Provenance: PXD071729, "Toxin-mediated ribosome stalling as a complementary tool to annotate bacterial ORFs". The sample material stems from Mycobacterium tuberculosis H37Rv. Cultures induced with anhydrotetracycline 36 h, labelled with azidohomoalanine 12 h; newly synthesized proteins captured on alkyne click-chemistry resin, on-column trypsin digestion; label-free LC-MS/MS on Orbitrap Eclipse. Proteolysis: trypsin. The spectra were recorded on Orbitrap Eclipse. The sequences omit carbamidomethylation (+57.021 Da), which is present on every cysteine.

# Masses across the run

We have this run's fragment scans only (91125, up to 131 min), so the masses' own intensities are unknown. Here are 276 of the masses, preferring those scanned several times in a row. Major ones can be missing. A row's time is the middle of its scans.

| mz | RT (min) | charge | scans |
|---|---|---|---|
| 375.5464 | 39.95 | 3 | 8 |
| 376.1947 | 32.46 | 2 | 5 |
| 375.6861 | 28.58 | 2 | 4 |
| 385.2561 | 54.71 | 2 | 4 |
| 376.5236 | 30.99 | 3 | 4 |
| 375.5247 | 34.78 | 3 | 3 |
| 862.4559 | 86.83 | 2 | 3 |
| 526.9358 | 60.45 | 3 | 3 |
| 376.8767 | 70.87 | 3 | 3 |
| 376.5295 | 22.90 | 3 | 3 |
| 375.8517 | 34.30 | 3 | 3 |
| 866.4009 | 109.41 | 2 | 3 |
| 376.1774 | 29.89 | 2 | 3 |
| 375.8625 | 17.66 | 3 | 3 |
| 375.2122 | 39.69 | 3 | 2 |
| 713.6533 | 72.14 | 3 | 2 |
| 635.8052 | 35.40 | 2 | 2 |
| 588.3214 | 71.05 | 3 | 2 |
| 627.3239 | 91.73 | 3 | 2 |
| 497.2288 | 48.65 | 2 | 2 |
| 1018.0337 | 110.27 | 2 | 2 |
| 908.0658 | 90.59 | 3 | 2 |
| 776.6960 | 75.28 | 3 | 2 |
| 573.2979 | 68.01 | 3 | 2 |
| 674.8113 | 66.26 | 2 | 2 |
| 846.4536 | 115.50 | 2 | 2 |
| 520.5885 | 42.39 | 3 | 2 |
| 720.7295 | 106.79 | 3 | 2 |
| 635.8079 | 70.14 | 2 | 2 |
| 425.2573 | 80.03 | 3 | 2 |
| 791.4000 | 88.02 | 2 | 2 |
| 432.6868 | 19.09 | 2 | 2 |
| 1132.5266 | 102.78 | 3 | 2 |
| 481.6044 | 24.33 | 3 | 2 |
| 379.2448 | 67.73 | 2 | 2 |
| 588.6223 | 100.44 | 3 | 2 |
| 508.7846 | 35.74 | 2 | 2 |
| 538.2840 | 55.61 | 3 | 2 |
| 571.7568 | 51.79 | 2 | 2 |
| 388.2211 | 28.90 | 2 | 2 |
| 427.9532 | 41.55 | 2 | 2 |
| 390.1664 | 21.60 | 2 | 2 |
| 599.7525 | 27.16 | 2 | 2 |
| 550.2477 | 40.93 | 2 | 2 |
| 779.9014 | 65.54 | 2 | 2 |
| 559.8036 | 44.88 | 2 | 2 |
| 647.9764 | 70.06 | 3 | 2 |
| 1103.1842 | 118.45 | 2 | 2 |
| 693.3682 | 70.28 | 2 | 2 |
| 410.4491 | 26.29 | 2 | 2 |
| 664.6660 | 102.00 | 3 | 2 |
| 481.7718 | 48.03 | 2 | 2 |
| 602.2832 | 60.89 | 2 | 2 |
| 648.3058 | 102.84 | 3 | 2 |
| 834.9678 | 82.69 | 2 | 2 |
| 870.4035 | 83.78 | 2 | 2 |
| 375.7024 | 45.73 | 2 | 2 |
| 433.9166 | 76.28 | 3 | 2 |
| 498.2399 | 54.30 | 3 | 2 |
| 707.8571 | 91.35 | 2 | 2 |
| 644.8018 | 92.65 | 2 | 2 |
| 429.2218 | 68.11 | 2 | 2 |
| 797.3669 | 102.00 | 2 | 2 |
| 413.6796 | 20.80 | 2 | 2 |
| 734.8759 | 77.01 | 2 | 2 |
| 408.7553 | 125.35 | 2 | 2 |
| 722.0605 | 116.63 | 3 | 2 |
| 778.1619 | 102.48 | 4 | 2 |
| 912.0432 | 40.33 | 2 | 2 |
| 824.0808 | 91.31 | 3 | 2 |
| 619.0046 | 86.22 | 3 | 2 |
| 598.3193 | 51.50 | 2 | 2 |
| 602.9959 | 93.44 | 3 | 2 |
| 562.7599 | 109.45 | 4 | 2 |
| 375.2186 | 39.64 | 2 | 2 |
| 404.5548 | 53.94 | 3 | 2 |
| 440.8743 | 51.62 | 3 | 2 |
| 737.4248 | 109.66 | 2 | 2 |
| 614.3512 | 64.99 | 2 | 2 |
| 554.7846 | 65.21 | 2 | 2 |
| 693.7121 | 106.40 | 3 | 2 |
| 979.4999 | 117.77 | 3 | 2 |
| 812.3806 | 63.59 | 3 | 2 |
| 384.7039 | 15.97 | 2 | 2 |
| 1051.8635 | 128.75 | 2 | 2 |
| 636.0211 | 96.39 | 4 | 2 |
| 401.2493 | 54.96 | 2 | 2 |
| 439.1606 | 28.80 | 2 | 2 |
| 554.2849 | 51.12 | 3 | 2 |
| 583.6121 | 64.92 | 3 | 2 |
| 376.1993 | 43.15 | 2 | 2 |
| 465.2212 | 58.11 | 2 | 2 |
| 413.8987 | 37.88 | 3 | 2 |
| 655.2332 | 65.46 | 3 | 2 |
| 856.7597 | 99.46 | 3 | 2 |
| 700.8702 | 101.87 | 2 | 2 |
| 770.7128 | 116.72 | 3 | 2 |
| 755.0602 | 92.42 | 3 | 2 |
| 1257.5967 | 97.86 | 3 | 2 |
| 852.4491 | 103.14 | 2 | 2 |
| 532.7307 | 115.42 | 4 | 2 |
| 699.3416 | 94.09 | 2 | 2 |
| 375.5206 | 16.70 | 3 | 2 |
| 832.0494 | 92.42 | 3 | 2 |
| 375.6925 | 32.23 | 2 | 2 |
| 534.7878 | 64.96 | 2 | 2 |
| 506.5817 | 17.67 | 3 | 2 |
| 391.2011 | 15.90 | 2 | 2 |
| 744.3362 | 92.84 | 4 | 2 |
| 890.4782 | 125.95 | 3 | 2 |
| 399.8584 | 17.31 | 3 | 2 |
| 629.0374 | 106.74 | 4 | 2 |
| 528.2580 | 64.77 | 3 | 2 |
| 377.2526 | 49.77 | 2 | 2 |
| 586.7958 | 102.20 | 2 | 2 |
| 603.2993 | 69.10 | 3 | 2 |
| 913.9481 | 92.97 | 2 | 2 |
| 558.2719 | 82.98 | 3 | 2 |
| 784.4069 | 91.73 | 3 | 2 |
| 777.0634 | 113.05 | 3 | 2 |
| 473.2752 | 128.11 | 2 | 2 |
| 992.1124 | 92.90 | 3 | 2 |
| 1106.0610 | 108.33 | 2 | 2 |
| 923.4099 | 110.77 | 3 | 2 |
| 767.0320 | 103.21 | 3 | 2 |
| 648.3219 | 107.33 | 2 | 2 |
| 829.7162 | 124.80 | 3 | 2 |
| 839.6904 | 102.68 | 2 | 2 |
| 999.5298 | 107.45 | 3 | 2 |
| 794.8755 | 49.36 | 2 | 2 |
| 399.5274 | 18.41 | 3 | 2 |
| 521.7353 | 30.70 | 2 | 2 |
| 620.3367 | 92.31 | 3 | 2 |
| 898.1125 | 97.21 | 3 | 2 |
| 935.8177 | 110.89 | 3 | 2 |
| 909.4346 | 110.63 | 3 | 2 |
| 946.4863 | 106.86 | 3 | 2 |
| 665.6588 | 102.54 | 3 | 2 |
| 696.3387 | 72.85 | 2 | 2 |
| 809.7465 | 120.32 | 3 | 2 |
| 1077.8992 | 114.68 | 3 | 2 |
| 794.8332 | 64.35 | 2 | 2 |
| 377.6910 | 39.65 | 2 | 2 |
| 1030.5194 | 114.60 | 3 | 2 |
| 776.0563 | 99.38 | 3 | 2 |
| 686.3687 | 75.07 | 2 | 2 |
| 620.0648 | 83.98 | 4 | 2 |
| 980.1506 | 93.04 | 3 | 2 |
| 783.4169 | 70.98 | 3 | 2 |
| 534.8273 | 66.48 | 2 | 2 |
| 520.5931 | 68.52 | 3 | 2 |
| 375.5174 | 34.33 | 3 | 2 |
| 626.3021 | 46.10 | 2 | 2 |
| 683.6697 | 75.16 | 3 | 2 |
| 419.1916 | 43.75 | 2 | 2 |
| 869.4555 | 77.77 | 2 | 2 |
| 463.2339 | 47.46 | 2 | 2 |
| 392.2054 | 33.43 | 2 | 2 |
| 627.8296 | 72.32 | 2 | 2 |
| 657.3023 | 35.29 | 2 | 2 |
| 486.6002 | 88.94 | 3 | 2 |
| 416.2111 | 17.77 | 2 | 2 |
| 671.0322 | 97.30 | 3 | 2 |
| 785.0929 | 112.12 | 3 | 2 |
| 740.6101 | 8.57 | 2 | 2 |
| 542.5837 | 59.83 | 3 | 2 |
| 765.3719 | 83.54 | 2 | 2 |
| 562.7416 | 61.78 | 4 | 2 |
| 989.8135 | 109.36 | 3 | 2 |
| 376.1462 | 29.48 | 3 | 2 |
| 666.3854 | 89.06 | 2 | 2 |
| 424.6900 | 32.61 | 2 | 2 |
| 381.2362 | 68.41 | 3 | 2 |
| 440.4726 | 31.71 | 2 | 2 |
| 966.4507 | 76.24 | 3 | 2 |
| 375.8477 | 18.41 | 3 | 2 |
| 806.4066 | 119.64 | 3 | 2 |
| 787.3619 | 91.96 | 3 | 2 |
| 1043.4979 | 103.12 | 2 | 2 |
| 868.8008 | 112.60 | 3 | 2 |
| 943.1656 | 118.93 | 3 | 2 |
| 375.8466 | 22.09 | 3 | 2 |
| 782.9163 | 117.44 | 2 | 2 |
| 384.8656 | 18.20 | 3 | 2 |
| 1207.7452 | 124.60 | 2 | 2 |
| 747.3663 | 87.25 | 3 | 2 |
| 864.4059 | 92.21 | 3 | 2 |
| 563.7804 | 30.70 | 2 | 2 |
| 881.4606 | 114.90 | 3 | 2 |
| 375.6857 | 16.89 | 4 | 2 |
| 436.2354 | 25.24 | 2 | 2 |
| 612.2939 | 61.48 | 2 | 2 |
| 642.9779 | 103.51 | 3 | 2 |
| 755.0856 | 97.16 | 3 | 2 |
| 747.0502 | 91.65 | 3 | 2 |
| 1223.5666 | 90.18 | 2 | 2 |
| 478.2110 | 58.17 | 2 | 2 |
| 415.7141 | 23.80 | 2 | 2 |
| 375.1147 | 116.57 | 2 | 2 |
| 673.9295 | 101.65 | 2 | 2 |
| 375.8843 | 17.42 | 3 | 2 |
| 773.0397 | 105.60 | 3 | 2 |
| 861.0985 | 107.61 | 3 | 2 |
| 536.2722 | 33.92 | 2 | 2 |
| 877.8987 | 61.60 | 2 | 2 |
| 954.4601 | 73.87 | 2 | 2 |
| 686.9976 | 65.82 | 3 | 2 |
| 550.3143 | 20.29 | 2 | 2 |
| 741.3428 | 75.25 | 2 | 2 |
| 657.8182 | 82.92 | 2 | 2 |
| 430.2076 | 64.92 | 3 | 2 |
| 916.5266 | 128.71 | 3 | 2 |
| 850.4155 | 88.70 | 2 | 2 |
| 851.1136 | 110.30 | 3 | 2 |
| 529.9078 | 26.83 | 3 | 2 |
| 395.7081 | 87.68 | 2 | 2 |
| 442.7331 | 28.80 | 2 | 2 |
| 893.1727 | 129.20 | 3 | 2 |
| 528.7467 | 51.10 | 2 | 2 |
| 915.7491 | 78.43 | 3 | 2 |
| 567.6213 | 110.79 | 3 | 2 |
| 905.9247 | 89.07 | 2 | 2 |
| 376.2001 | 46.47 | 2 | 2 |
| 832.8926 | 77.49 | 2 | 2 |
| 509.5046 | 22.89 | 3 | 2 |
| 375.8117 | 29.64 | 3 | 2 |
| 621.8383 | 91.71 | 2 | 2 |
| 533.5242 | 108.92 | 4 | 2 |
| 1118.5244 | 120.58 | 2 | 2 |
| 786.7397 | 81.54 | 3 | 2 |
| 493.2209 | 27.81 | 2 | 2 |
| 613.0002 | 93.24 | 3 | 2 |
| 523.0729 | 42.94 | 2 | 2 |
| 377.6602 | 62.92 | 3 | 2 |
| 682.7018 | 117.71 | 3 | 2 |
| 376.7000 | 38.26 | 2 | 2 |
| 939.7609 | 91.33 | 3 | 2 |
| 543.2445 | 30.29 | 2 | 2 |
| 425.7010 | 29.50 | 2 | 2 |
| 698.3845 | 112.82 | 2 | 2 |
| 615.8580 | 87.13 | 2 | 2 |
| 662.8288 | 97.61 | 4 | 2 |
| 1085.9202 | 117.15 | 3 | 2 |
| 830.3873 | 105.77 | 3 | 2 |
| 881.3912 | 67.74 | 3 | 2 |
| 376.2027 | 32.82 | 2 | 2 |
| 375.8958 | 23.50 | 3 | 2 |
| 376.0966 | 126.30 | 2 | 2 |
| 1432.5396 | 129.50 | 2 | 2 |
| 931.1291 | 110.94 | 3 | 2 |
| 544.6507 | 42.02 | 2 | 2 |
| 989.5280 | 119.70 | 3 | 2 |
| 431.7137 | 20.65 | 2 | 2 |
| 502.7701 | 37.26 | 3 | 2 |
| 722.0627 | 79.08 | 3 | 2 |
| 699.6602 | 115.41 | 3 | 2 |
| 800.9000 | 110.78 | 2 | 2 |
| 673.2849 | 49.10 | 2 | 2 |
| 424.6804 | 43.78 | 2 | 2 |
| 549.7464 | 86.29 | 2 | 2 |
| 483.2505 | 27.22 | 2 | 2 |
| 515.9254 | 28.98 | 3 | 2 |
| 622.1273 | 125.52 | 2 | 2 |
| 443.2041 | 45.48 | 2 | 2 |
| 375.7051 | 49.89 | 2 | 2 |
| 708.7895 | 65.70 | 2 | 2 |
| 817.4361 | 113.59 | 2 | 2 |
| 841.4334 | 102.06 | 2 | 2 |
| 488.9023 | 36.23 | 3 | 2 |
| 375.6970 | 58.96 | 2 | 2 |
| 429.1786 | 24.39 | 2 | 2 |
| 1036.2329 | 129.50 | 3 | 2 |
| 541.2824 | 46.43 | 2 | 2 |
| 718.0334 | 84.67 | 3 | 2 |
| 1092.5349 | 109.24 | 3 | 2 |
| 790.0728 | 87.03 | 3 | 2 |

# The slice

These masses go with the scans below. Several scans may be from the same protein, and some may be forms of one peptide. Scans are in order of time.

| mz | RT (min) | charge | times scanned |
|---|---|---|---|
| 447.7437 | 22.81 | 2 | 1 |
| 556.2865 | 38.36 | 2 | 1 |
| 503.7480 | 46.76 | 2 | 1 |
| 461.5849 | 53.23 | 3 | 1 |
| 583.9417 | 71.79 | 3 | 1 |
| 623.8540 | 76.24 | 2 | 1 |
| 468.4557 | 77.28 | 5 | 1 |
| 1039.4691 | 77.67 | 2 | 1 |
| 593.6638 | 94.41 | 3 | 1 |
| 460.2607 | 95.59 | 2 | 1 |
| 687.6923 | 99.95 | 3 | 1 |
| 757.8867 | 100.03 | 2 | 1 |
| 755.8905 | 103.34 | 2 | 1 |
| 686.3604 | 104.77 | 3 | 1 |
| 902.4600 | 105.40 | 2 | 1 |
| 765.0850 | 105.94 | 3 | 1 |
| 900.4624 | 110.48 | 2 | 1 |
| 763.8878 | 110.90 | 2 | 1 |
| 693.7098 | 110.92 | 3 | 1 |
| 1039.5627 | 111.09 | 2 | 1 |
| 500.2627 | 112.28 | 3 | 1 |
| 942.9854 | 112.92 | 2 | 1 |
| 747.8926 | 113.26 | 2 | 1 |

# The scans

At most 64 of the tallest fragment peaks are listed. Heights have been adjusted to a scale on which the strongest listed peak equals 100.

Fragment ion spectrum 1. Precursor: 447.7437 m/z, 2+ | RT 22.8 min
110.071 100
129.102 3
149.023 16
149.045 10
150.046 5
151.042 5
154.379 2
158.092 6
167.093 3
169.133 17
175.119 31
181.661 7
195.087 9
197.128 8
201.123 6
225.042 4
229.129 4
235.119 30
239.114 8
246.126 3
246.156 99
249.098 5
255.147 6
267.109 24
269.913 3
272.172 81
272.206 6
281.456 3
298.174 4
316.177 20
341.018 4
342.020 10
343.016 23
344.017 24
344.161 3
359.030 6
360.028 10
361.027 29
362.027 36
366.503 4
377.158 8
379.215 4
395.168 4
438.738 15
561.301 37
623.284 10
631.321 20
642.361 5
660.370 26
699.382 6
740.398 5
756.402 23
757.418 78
Possible peptides:
- HPVTVDAR (confident)
Peak annotations: 110.071: H immonium | 158.092: y1-NH3 | 169.133: PV-CO internal | 175.119: y1 | 197.128: PV internal | 201.123: VT internal | 229.129: y2-NH3 | 235.119: b2 | 246.156: y2 | 298.174: PVT internal | 316.177: b3-H2O | 344.161: y3-NH3 | 379.215: y7++ | 438.738: precursor-H2O++ | 561.301: y5 | 631.321: b6-H2O | 642.361: y6-H2O | 660.370: y6 | 740.398: y7-NH3 | 757.418: y7

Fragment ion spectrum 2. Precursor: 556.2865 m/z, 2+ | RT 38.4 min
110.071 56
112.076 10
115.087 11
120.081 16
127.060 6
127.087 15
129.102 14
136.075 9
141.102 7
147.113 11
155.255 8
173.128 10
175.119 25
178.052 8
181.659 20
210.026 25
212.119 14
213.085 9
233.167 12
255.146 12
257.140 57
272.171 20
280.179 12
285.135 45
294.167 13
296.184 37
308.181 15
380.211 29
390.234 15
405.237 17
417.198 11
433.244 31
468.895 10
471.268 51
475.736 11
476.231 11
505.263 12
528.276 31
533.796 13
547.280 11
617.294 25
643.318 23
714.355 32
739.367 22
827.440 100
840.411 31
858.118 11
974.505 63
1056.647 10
Possible peptides:
- HFLAGDAQPR (confident)
Peak annotations: 110.071: H immonium | 120.081: F immonium | 175.119: y1 | 255.146: y2-NH3 | 257.140: a2 | 272.171: y2 | 285.135: b2 | 380.211: b3-H2O | 471.268: y4 | 547.280: precursor-H2O++ | 643.318: y6 | 714.355: y7 | 827.440: y8 | 974.505: y9
Looks chimeric with: AAQTSFDSGVK [z=2] - 147.113: y1 | 390.234: y4 | 505.263: y5 | 739.367: y7 | 840.411: y8

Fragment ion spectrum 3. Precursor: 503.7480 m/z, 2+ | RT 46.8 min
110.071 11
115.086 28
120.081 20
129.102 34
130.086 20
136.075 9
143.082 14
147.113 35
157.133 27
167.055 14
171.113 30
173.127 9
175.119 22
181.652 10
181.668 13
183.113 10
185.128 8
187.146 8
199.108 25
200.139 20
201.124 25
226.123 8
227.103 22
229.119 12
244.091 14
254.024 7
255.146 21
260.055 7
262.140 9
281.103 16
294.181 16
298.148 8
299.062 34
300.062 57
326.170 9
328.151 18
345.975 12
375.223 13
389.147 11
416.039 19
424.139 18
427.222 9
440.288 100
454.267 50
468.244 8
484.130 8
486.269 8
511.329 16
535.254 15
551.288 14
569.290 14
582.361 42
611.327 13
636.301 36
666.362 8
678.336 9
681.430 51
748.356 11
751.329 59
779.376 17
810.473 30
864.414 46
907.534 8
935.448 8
Possible peptides:
- AALDTCLDK (confident)
Peak annotations: 115.086: a2 | 129.102: y1-H2O | 130.086: y1-NH3 | 143.082: b2 | 147.113: y1 | 262.140: y2 | 375.223: y3 | 389.147: CLD internal | 535.254: y4 | 636.301: y5 | 751.329: y6 | 864.414: y7 | 935.448: y8

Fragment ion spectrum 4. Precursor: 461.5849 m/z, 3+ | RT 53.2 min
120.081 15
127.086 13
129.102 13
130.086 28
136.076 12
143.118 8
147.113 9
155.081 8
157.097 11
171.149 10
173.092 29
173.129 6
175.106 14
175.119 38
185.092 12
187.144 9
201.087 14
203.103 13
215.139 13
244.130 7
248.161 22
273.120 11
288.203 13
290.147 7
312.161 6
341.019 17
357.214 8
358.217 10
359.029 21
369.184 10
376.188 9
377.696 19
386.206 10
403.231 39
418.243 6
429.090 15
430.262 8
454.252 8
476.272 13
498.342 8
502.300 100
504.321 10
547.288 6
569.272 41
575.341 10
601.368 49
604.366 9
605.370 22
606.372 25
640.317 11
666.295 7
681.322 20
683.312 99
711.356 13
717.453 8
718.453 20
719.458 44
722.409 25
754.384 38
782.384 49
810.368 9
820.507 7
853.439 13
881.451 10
Possible peptides:
- AERPDNVVVLDR (confident)
Peak annotations: 173.092: a2 | 175.119: y1 | 201.087: b2 | 273.120: y2-NH3 | 290.147: y2 | 386.206: y3-NH3 | 403.231: y3 | 502.300: y4 | 569.272: b5 | 601.368: y5 | 683.312: b6 | 754.384: a7 | 782.384: b7 | 881.451: b8

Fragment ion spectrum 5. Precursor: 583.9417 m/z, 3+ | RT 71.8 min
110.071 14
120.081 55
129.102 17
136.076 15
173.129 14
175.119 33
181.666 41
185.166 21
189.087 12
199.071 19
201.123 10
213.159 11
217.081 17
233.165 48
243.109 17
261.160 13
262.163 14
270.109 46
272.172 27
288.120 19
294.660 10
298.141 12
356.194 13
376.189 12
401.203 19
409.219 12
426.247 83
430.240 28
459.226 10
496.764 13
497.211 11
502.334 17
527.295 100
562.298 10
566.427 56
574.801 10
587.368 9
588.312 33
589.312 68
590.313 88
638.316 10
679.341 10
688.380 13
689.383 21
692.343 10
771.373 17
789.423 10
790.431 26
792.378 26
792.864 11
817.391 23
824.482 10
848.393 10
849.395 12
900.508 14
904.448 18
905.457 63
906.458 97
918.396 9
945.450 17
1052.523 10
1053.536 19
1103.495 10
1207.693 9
Possible peptides:
- DTALVFGQM(+15.99)DEPPGTR (confident)
Peak annotations: 120.081: F immonium | 175.119: y1 | 189.087: a2 | 199.071: b2-H2O | 217.081: b2 | 270.109: b3-H2O | 288.120: b3 | 401.203: b4 | 430.240: y4 | 527.295: y5 | 638.316: y6-H2O | 771.373: y7 | 918.396: y8 | 1103.495: y10
Looks chimeric with: LFDTVYPPGR [z=2] - 261.160: b2 | 376.189: b3 | 426.247: y4 | 589.312: y5 | 688.380: y6 | 789.423: y7 | 904.448: y8

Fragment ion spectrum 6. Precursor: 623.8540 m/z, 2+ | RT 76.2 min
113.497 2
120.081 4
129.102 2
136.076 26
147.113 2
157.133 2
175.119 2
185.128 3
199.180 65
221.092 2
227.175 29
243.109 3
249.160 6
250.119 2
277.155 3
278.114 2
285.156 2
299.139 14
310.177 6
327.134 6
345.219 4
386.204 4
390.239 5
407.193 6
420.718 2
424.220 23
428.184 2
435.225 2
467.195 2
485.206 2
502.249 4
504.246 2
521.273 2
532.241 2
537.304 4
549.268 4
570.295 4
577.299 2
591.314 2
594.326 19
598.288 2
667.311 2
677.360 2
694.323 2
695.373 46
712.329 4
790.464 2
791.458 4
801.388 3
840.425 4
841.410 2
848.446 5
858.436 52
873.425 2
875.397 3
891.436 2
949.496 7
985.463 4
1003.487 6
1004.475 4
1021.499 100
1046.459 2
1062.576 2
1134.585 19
Possible peptides:
- LALTGSLTVTDR (probable)
Peak annotations: 157.133: a2 | 175.119: y1 | 185.128: b2 | 591.314: y5 | 848.446: y8 | 949.496: y9 | 1062.576: y10
Looks chimeric with: ILYYTGINYK [z=2] - 147.113: y1 | 227.175: b2 | 310.177: y2 | 390.239: b3 | 424.220: y3 | 537.304: y4 | 594.326: y5 | 695.373: y6 | 858.436: y7 | 1021.499: y8 | 1134.585: y9

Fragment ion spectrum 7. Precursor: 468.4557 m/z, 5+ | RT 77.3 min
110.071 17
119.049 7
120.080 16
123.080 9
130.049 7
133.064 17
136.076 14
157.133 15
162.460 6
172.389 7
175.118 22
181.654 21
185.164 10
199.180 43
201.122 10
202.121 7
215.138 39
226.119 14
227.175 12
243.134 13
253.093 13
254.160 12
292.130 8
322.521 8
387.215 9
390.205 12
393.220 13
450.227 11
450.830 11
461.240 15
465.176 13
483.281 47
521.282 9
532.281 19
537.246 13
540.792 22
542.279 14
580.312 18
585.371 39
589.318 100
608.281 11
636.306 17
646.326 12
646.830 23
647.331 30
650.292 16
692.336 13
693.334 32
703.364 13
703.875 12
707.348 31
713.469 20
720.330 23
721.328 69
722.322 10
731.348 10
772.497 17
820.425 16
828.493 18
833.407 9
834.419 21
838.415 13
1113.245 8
Possible peptides:
- LLVAHGGVDALDPDHDKPSLIR (probable)
Peak annotations: 110.071: H immonium | 175.118: y1 | 199.180: a2 | 227.175: b2 | 322.521: y8+++ | 393.220: y10+++ | 465.176: DPDH internal | 483.281: y8++ | 532.281: y9-NH3++ | 540.792: y9++ | 580.312: y10-H2O++ | 585.371: y5 | 589.318: y10++ | 646.830: y11++ | 647.331: y11++ isotope | 703.364: y12++ | 713.469: y6 | 828.493: y7

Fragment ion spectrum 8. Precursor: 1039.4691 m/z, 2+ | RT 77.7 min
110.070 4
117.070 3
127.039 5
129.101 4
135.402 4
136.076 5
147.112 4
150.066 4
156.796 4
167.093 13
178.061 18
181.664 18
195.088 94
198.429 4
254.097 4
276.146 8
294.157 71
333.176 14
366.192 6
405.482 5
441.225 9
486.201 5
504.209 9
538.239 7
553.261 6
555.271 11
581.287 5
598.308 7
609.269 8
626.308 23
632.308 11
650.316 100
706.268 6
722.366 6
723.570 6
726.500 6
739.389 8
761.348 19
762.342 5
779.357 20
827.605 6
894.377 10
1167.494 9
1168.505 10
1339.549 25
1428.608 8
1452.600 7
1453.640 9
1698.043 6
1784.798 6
Possible peptides:
- GHVFNALGDCLDEPGYGEK (confident)
Peak annotations: 110.070: H immonium | 129.101: y1-H2O | 136.076: Y immonium | 147.112: y1 | 167.093: a2 | 195.088: b2 | 276.146: b3-H2O | 294.157: b3 | 333.176: y3 | 441.225: b4 | 504.209: PGYGE internal | 538.239: b5-NH3 | 553.261: y5 | 555.271: b5 | 598.308: a6 | 609.269: b6-NH3 | 626.308: b6 | 632.308: y6-H2O | 650.316: y6 | 722.366: b7-NH3 | 739.389: b7 | 761.348: y7-H2O | 762.342: y14++ | 779.357: y7 | 894.377: y8 | 1167.494: y10 | 1168.505: y10 isotope | 1339.549: y12 | 1428.608: b13 | 1784.798: y16

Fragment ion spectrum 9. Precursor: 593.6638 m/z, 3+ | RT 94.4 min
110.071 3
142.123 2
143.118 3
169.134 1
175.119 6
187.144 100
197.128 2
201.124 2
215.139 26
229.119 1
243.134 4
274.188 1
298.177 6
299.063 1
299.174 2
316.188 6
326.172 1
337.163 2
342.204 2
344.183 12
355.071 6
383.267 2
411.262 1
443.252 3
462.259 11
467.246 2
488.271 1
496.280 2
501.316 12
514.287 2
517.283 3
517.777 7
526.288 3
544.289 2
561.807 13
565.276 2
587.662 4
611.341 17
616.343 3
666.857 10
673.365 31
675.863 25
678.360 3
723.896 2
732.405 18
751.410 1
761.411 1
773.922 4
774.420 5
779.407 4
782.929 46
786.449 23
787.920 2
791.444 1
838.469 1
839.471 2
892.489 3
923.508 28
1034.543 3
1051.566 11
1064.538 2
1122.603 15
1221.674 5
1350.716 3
Possible peptides:
- TLTLEVAQHLGDNLVR (confident)
Peak annotations: 110.071: H immonium | 175.119: y1 | 187.144: a2 | 197.128: b2-H2O | 201.124: EV-CO internal | 215.139: b2 | 229.119: EV internal | 243.134: LE internal | 274.188: y2 | 298.177: b3-H2O | 299.174: VAQ internal | 316.188: b3 | 326.172: TLE-H2O internal | 337.163: AQH internal | 342.204: LEV internal | 344.183: TLE internal | 411.262: b4-H2O | 443.252: TLEV internal | 462.259: y8++ | 488.271: b9-H2O++ | 501.316: y4 | 517.283: y9-H2O++ | 517.777: y9-NH3++ | 526.288: y9++ | 561.807: y10++ | 587.662: precursor-H2O+++ | 611.341: y11++ | 616.343: y5 | 666.857: y12-H2O++ | 673.365: y6 | 675.863: y12++ | 723.896: y13-NH3++ | 732.405: y13++ | 773.922: y14-H2O++ | 774.420: y14-NH3++ | 782.929: y14++ | 786.449: y7 | 838.469: b8-H2O | 839.471: y15++ | 923.508: y8 | 1034.543: y9-NH3 | 1051.566: y9 | 1122.603: y10 | 1221.674: y11 | 1350.716: y12

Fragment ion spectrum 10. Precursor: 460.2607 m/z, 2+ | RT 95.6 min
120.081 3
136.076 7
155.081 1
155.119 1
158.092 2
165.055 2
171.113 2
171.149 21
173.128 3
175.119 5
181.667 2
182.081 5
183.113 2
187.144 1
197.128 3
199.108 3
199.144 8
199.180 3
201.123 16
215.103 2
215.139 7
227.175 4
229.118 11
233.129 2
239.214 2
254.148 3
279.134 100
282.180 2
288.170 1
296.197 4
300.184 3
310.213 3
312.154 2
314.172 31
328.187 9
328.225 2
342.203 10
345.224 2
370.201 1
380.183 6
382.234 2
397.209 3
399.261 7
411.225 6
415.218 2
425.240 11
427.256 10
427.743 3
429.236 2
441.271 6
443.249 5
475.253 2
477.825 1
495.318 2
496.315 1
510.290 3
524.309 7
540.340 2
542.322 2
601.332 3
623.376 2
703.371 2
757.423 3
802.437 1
Possible peptides:
- VVDLLTPY (confident)
Peak annotations: 136.076: Y immonium | 171.113: TP-CO internal | 171.149: a2 | 182.081: y1 | 187.144: LT-CO internal | 197.128: LT-H2O internal | 199.108: TP internal | 199.144: b2 | 199.180: LL-CO internal | 201.123: DL-CO internal | 215.103: VD internal | 215.139: LT internal | 227.175: LL internal | 229.118: DL internal | 279.134: y2 | 310.213: LLT-H2O internal | 314.172: b3 | 328.187: VDL internal | 328.225: LLT internal | 342.203: DLL internal | 380.183: y3 | 399.261: a4 | 427.256: b4 | 441.271: VDLL internal | 443.249: DLLT internal | 475.253: y4-H2O | 540.340: b5 | 623.376: b6-H2O | 703.371: y6-H2O | 802.437: y7-H2O

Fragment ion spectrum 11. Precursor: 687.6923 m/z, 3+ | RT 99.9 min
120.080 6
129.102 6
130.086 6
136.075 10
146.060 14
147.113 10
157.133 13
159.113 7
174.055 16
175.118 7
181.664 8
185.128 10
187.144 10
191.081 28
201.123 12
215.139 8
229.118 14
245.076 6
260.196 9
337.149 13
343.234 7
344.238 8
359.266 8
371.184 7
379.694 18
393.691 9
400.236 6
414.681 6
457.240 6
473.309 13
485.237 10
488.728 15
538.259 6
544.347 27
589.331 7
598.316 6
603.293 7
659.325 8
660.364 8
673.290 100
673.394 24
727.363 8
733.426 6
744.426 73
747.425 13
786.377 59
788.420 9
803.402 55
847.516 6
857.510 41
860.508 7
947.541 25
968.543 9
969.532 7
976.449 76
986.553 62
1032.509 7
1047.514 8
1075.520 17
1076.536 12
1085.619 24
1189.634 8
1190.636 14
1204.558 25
Possible peptides:
- TREGNDLW(+3.99)VELAEANVLK (probable)
Peak annotations: 129.102: y1-H2O | 130.086: y1-NH3 | 147.113: y1 | 157.133: LA-CO internal | 185.128: LA internal | 201.123: DL-CO internal | 229.118: DL internal | 260.196: y2 | 337.149: b6++ | 359.266: y3 | 393.691: b7++ | 473.309: y4 | 488.728: b8++ | 538.259: b9++ | 544.347: y5 | 659.325: b11++ | 673.290: b6 | 673.394: y6 | 744.426: y7 | 786.377: b7 | 857.510: y8 | 968.543: y9-H2O | 969.532: y9-NH3 | 976.449: b8 | 986.553: y9 | 1075.520: b9 | 1085.619: y10 | 1204.558: b10

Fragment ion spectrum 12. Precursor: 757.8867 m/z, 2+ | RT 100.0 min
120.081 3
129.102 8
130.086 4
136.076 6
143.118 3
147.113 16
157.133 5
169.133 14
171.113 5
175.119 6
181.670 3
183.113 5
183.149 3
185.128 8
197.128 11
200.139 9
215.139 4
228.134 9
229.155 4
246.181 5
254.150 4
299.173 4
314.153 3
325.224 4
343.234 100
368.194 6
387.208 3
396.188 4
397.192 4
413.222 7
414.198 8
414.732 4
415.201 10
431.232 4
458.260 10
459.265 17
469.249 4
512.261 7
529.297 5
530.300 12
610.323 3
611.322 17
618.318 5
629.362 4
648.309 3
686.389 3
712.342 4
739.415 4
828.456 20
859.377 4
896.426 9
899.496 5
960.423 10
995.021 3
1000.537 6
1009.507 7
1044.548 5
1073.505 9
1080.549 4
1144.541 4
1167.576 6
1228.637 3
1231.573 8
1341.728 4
Possible peptides:
- VALSALTM(+15.99)AEW(+3.99)FR (possible)
Peak annotations: 120.081: F immonium | 143.118: a2 | 171.113: b2 | 175.119: y1 | 512.261: y3 | 712.342: y5 | 859.377: y6 | 896.426: y7-CH4SO | 960.423: y7 | 1009.507: y8-CH4SO | 1073.505: y8 | 1080.549: y9-CH4SO | 1144.541: y9 | 1167.576: y10-CH4SO | 1231.573: y10

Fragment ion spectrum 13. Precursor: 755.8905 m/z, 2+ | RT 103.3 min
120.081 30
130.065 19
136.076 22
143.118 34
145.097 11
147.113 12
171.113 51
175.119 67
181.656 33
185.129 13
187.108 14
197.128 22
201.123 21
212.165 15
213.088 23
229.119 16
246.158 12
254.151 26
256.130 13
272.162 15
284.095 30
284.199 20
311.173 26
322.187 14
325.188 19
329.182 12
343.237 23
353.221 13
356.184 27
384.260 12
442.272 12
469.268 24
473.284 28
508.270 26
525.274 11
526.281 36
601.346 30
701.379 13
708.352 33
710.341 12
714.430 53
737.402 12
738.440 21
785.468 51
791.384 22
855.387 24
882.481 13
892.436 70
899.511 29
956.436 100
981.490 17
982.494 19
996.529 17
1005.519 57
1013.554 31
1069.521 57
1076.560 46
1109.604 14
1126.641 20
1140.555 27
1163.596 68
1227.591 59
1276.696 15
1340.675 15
Possible peptides:
- VALSALTM(+15.99)AEWFR (confident)
Peak annotations: 120.081: F immonium | 143.118: a2 | 171.113: b2 | 175.119: y1 | 254.151: ALS-H2O internal | 272.162: ALS internal | 284.199: b3 | 322.187: y2 | 353.221: b4-H2O | 442.272: b5 | 508.270: y3 | 708.352: y5 | 791.384: y6-CH4SO | 855.387: y6 | 892.436: y7-CH4SO | 956.436: y7 | 1005.519: y8-CH4SO | 1069.521: y8 | 1076.560: y9-CH4SO | 1140.555: y9 | 1163.596: y10-CH4SO | 1227.591: y10 | 1340.675: y11

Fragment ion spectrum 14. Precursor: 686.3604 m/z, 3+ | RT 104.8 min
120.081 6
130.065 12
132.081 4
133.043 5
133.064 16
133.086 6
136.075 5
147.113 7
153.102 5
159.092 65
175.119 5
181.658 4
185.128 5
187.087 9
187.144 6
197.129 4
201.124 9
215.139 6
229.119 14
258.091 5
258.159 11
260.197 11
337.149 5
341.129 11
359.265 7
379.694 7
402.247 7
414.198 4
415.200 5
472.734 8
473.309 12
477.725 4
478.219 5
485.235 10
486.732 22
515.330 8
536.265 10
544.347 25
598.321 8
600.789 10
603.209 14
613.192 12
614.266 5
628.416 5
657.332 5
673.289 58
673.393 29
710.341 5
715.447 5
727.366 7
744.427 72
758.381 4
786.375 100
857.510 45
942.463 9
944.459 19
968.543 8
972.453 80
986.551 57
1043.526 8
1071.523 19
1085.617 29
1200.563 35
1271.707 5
Relative to scan 11, the neutral mass is about 4.00 Da lighter. Shared peaks include that scan's y3, y4, y5, y6, y7, y8, y9 and y10. Moved by the same mass, divided by the ion's charge: that scan's b8 to 972.453, b8++ to 486.732, b9 to 1071.523, b9++ to 536.265, b10 to 1200.563.
Possible peptides:
- TREGNDLWVELAEANVLK (confident)
Peak annotations: 147.113: y1 | 159.092: W immonium | 185.128: LA internal | 201.124: DL-CO internal | 229.119: DL internal | 258.159: b2 | 260.197: y2 | 337.149: b6++ | 359.265: y3 | 414.198: EANV internal | 415.200: DLW internal | 473.309: y4 | 477.725: b8-H2O++ | 478.219: b8-NH3++ | 486.732: b8++ | 536.265: b9++ | 544.347: y5 | 600.789: b10++ | 657.332: b11++ | 673.289: b6 | 673.393: y6 | 744.427: y7 | 758.381: a7 | 786.375: b7 | 857.510: y8 | 944.459: a8 | 968.543: y9-H2O | 972.453: b8 | 986.551: y9 | 1043.526: a9 | 1071.523: b9 | 1085.617: y10 | 1200.563: b10 | 1271.707: y11

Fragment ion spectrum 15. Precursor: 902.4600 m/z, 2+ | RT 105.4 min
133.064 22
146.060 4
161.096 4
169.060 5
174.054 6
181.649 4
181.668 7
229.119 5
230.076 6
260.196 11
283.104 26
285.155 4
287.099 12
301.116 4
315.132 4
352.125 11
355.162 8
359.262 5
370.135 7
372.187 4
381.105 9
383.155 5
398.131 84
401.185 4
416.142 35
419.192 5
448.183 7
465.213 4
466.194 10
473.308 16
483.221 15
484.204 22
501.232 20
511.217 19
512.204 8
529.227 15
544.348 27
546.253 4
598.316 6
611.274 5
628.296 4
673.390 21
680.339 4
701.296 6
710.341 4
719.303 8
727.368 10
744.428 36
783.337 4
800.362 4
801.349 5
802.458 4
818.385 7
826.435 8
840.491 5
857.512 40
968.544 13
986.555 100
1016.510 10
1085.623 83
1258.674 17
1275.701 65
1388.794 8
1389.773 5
Against scan 11, the neutral mass is about 257.15 Da lighter. The peaks in common include scan 11's y2, y4, y5, y6, y7, y8, y9 and y10. Moved by the same mass: scan 11's b6 to 416.142 (b4 here), b7 to 529.227 (b5 here), b8 to 719.303 (b6 here).
Possible peptides:
- EGNDLW(+3.99)VELAEANVLK (probable)
Peak annotations: 169.060: b2-H2O | 229.119: DL internal | 230.076: ND internal | 260.196: y2 | 283.104: b3-H2O | 285.155: ANV internal | 287.099: GND internal | 301.116: b3 | 315.132: EAN internal | 398.131: b4-H2O | 416.142: b4 | 419.192: DLW(+3.99) internal | 473.308: y4 | 501.232: a5 | 511.217: b5-H2O | 512.204: b5-NH3 | 529.227: b5 | 544.348: y5 | 673.390: y6 | 701.296: b6-H2O | 719.303: b6 | 744.428: y7 | 800.362: b7-H2O | 801.349: b7-NH3 | 840.491: y8-NH3 | 857.512: y8 | 968.544: y9-H2O | 986.555: y9 | 1085.623: y10 | 1258.674: y11-NH3 | 1275.701: y11 | 1388.794: y12

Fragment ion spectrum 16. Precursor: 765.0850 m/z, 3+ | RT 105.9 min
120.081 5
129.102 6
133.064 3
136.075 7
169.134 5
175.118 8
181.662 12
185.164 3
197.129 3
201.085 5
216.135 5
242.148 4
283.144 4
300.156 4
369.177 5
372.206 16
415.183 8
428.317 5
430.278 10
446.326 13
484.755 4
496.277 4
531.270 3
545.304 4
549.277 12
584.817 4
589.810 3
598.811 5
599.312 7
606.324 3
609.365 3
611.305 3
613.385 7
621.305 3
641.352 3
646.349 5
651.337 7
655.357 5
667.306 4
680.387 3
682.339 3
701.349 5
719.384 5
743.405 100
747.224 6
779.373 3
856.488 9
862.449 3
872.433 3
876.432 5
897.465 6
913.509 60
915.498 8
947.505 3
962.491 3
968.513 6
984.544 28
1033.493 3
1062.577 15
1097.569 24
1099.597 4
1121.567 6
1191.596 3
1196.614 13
Possible peptides:
- SKAPTTDPVAEVLAGLPTDAAIR (confident)
Peak annotations: 169.134: PV-CO internal | 175.118: y1 | 197.129: PV internal | 201.085: AE internal | 216.135: b2 | 242.148: LAG internal | 300.156: PTT internal | 372.206: y7++ | 415.183: PTTD internal | 430.278: y4 | 484.755: b10++ | 496.277: PVAEV internal | 545.304: y5 | 549.277: b11++ | 589.810: b12-H2O++ | 598.811: b12++ | 599.312: b12++ isotope | 609.365: PVAEVL internal | 611.305: PTTDPV internal | 646.349: y6 | 655.357: b13++ | 701.349: b7 | 719.384: b15++ | 743.405: y7 | 856.488: y8 | 897.465: b9 | 913.509: y9 | 968.513: b10 | 984.544: y10 | 1196.614: b12

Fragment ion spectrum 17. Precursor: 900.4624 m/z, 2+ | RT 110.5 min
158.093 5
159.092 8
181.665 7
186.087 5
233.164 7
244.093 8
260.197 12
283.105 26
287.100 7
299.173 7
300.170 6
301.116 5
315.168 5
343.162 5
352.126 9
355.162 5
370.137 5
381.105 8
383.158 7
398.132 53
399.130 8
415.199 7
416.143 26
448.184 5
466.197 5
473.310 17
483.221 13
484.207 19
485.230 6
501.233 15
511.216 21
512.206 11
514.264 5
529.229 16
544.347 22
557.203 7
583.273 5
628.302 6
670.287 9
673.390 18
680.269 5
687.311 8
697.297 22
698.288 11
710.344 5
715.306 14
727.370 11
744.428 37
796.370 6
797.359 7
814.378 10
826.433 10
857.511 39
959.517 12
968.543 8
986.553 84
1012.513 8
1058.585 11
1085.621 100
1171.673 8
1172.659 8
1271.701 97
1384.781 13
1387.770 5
Against scan 15, this peptide measures about 4.00 Da lighter. The peaks in common include scan 15's y2, y4, y5, y6, y7, y8, y9 and y10. Shifted by that mass: scan 15's b6 to 715.306, y11 to 1271.701, y12 to 1384.781.
Possible peptides:
- EGNDLWVELAEANVLK (confident)
Peak annotations: 159.092: W immonium | 260.197: y2 | 283.105: b3-H2O | 287.100: GND internal | 300.170: LW internal | 301.116: b3 | 343.162: NDL internal | 398.132: b4-H2O | 415.199: DLW internal | 416.143: b4 | 473.310: y4 | 501.233: a5 | 511.216: b5-H2O | 512.206: b5-NH3 | 514.264: DLWV internal | 529.229: b5 | 544.347: y5 | 673.390: y6 | 687.311: a6 | 697.297: b6-H2O | 715.306: b6 | 744.428: y7 | 796.370: b7-H2O | 814.378: b7 | 857.511: y8 | 968.543: y9-H2O | 986.553: y9 | 1085.621: y10 | 1271.701: y11 | 1384.781: y12
Looks chimeric with: NALNSQLVEELTQAIR [z=2] - 186.087: b2 | 299.173: b3 | 959.517: y8 | 1058.585: y9 | 1171.673: y10

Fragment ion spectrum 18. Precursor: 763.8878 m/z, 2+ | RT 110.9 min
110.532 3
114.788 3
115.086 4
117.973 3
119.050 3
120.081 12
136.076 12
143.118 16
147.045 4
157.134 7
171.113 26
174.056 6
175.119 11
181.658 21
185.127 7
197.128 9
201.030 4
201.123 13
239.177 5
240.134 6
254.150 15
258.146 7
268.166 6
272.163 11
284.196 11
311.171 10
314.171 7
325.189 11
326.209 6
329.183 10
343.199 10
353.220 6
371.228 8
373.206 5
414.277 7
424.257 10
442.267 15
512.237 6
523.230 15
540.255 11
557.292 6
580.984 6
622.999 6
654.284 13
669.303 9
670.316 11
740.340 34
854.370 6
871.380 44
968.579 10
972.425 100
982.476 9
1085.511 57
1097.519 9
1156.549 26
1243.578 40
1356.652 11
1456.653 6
Relative to scan 13, the neutral mass is about 15.99 Da heavier. Recurring here: that scan's b2, b3, b5 and y1. Shifted by that mass: scan 13's y6 to 871.380, y7 to 972.425, y8 to 1085.511, y9 to 1156.549, y10 to 1243.578.
Possible peptides:
- VALSALTMAEW(+31.99)FR (probable)
Peak annotations: 120.081: F immonium | 143.118: a2 | 157.134: AL-CO internal | 171.113: b2 | 175.119: y1 | 185.127: AL internal | 201.123: LS internal | 254.150: ALS-H2O internal | 272.163: ALS internal | 284.196: b3 | 343.199: ALSA internal | 353.220: b4-H2O | 371.228: b4 | 373.206: SALT internal | 424.257: b5-H2O | 442.267: b5 | 523.230: y3-NH3 | 540.255: y3 | 669.303: y4 | 670.316: y11-NH3++ | 740.340: y5 | 871.380: y6 | 972.425: y7 | 1085.511: y8 | 1156.549: y9 | 1243.578: y10 | 1356.652: y11

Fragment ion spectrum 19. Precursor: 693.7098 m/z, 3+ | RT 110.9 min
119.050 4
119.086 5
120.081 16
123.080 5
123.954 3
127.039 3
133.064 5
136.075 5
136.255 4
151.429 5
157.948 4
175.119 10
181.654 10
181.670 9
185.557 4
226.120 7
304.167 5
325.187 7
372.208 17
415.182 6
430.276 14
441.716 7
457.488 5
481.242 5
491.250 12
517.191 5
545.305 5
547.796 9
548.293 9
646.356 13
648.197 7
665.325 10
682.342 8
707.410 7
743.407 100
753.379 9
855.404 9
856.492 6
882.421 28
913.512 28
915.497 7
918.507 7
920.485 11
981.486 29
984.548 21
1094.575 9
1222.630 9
Possible peptides:
- APTTDPVAEVLAGLPTDAAIR at M+1 (confident)
Peak annotations: 175.119: y1 | 372.208: y7++ | 415.182: PTTD internal | 430.276: y4 | 545.305: y5 | 646.356: y6 | 682.342: b7 | 743.407: y7 | 753.379: b8 | 856.492: y8 | 882.421: b9 | 913.512: y9 | 981.486: b10 | 984.548: y10 | 1094.575: b11 | 1222.630: b13

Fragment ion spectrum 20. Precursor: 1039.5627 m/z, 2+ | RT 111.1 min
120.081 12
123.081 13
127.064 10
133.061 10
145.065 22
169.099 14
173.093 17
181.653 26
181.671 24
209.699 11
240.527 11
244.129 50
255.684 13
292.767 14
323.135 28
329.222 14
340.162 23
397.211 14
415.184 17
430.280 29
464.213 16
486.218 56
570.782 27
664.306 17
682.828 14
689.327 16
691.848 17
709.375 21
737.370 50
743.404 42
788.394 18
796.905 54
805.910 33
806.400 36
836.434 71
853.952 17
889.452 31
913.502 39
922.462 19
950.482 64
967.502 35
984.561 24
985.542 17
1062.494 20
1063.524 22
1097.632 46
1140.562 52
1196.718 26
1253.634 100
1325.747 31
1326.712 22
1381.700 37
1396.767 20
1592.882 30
Relative to scan 16, this peptide measures about 215.12 Da lighter. The peaks in common include that scan's y4, y7, y9 and y10. Shifted by that mass: that scan's b7 to 486.218 (b5 here).
Possible peptides:
- APTTDPVAEVLAGLPTDAAIR (confident)
Peak annotations: 169.099: b2 | 397.211: PVAE internal | 415.184: PTTD internal | 430.280: y4 | 486.218: b5 | 743.404: y7 | 913.502: y9 | 967.502: y10-NH3 | 984.561: y10 | 1097.632: y11 | 1196.718: y12 | 1325.747: y13 | 1396.767: y14 | 1592.882: y16

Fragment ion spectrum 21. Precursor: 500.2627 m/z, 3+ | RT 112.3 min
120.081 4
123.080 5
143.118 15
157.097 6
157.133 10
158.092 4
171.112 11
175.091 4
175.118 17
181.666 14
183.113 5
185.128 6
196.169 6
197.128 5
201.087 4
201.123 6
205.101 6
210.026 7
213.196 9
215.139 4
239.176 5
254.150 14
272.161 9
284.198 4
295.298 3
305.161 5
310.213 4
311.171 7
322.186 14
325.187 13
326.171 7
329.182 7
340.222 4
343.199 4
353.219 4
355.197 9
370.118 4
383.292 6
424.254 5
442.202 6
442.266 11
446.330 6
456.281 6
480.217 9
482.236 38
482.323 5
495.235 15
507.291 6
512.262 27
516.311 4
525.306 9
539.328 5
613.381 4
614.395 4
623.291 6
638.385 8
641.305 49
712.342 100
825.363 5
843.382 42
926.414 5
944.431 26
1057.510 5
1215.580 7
Compared with scan 13, the neutral mass is about 12.00 Da lighter. The peaks in common include scan 13's b2, b3, b5, y1 and y2. Shifted by that mass: that scan's y6 to 843.382, y7 to 944.431, y8 to 1057.510, y10 to 1215.580.
Possible peptides:
- VALSALTMAEW(+3.99)FR (probable)
Peak annotations: 120.081: F immonium | 143.118: a2 | 157.133: AL-CO internal | 158.092: y1-NH3 | 171.112: b2 | 175.118: y1 | 183.113: LS-H2O internal | 185.128: AL internal | 197.128: LT-H2O internal | 201.087: AE internal | 201.123: LS internal | 215.139: LT internal | 254.150: ALS-H2O internal | 272.161: ALS internal | 284.198: b3 | 305.161: y2-NH3 | 322.186: y2 | 343.199: ALSA internal | 353.219: b4-H2O | 424.254: b5-H2O | 442.266: b5 | 495.235: y3-NH3 | 512.262: y3 | 623.291: y4-H2O | 638.385: b7-H2O | 641.305: y4 | 712.342: y5 | 825.363: y6-H2O | 843.382: y6 | 926.414: y7-H2O | 944.431: y7 | 1057.510: y8 | 1215.580: y10

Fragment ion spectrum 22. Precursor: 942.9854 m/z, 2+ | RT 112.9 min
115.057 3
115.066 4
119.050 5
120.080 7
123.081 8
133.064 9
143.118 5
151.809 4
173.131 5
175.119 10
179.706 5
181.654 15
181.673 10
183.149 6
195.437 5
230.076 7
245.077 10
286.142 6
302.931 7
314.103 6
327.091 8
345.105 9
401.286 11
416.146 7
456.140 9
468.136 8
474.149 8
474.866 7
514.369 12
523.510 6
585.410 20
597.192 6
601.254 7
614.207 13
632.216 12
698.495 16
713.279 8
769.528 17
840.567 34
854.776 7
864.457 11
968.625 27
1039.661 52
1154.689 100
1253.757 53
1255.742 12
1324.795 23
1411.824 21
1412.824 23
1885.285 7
Possible peptides:
- GGDDESAVDAQAALALLLR (confident)
Peak annotations: 175.119: y1 | 230.076: b3 | 245.077: DE internal | 286.142: AVD internal | 327.091: b4-H2O | 345.105: b4 | 401.286: y3 | 456.140: b5-H2O | 474.149: b5 | 514.369: y4 | 585.410: y5 | 614.207: b7-H2O | 632.216: b7 | 698.495: y6 | 713.279: b8-H2O | 769.528: y7 | 840.567: y8 | 968.625: y9 | 1039.661: y10 | 1154.689: y11 | 1253.757: y12 | 1324.795: y13 | 1411.824: y14 | 1412.824: y14 isotope

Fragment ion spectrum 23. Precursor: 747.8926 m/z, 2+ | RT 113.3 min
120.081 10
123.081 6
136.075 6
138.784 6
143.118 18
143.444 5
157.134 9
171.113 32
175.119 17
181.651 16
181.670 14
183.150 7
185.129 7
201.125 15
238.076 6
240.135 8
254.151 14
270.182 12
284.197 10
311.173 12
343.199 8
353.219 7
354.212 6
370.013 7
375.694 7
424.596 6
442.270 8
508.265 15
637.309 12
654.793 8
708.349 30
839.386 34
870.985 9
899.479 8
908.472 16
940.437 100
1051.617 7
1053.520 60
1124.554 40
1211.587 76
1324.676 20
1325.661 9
Compared with scan 21, this peptide measures about 4.00 Da lighter. Shared peaks include that scan's b2, b3, b5 and y1. Shifted by that mass: that scan's y3 to 508.265, y4 to 637.309, y5 to 708.349, y6 to 839.386, y7 to 940.437.
Possible peptides:
- VALSALTMAEWFR (confident)
Peak annotations: 120.081: F immonium | 143.118: a2 | 157.134: AL-CO internal | 171.113: b2 | 175.119: y1 | 185.129: AL internal | 201.125: LS internal | 284.197: b3 | 343.199: ALSA internal | 353.219: b4-H2O | 442.270: b5 | 508.265: y3 | 637.309: y4 | 708.349: y5 | 839.386: y6 | 940.437: y7 | 1053.520: y8 | 1124.554: y9 | 1211.587: y10 | 1324.676: y11

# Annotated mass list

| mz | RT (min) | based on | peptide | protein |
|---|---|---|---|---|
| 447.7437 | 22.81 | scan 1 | HPVTVDAR | Nuclease SbcCD subunit D (Q50699) |
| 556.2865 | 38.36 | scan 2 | HFLAGDAQPR | Nuclease SbcCD subunit D (Q50699) |
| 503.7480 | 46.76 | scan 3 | AALDTCLDK | Nuclease SbcCD subunit D (Q50699) |
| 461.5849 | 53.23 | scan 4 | AERPDNVVVLDR | Nuclease SbcCD subunit D (Q50699) |
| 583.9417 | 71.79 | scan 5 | DTALVFGQM(+15.99)DEPPGTR | atpD |
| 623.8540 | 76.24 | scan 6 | LALTGSLTVTDR | Nuclease SbcCD subunit D (Q50699) |
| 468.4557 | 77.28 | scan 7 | LLVAHGGVDALDPDHDKPSLIR | Nuclease SbcCD subunit D (Q50699) |
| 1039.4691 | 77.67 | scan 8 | GHVFNALGDCLDEPGYGEK | atpD |
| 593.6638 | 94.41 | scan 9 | TLTLEVAQHLGDNLVR | atpD |
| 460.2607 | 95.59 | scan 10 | VVDLLTPY | atpD |
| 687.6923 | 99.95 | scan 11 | TREGNDLW(+3.99)VELAEANVLK | atpD |
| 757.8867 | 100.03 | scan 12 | VALSALTM(+15.99)AEW(+3.99)FR (only a guess) | atpD, if the peptide is right |
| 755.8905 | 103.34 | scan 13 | VALSALTM(+15.99)AEWFR | atpD |
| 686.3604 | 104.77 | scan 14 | TREGNDLWVELAEANVLK | atpD |
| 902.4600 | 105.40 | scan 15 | EGNDLW(+3.99)VELAEANVLK | atpD |
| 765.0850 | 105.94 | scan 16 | SKAPTTDPVAEVLAGLPTDAAIR | Nuclease SbcCD subunit D (Q50699) |
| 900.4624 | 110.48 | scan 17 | EGNDLWVELAEANVLK | atpD |
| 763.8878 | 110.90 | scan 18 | VALSALTMAEW(+31.99)FR | atpD |
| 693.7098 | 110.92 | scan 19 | APTTDPVAEVLAGLPTDAAIR at M+1 | Nuclease SbcCD subunit D (Q50699) |
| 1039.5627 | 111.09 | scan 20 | APTTDPVAEVLAGLPTDAAIR | Nuclease SbcCD subunit D (Q50699) |
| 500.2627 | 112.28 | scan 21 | VALSALTMAEW(+3.99)FR | atpD |
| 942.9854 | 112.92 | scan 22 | GGDDESAVDAQAALALLLR | Nuclease SbcCD subunit D (Q50699) |
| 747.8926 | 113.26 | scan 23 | VALSALTMAEWFR | atpD |

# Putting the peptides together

- Scans 1, 2, 3, 4, 6, 7, 16, 19, 20 and 22: 9 peptides of Nuclease SbcCD subunit D (Rv1277, Q50699). These scans cover residues 50-59, 137-148, 167-211, 277-284, 324-344 and 392-410 of its 417 residues.
- Scans 5, 8, 9, 10, 11, 13, 14, 15, 17, 18, 21 and 23: 7 peptides of ATP synthase subunit beta (atpD, P9WPU5). These scans cover residues 59-74, 107-125, 154-161, 205-238 and 241-253 of its 486 residues. Scan 12 may belong here too.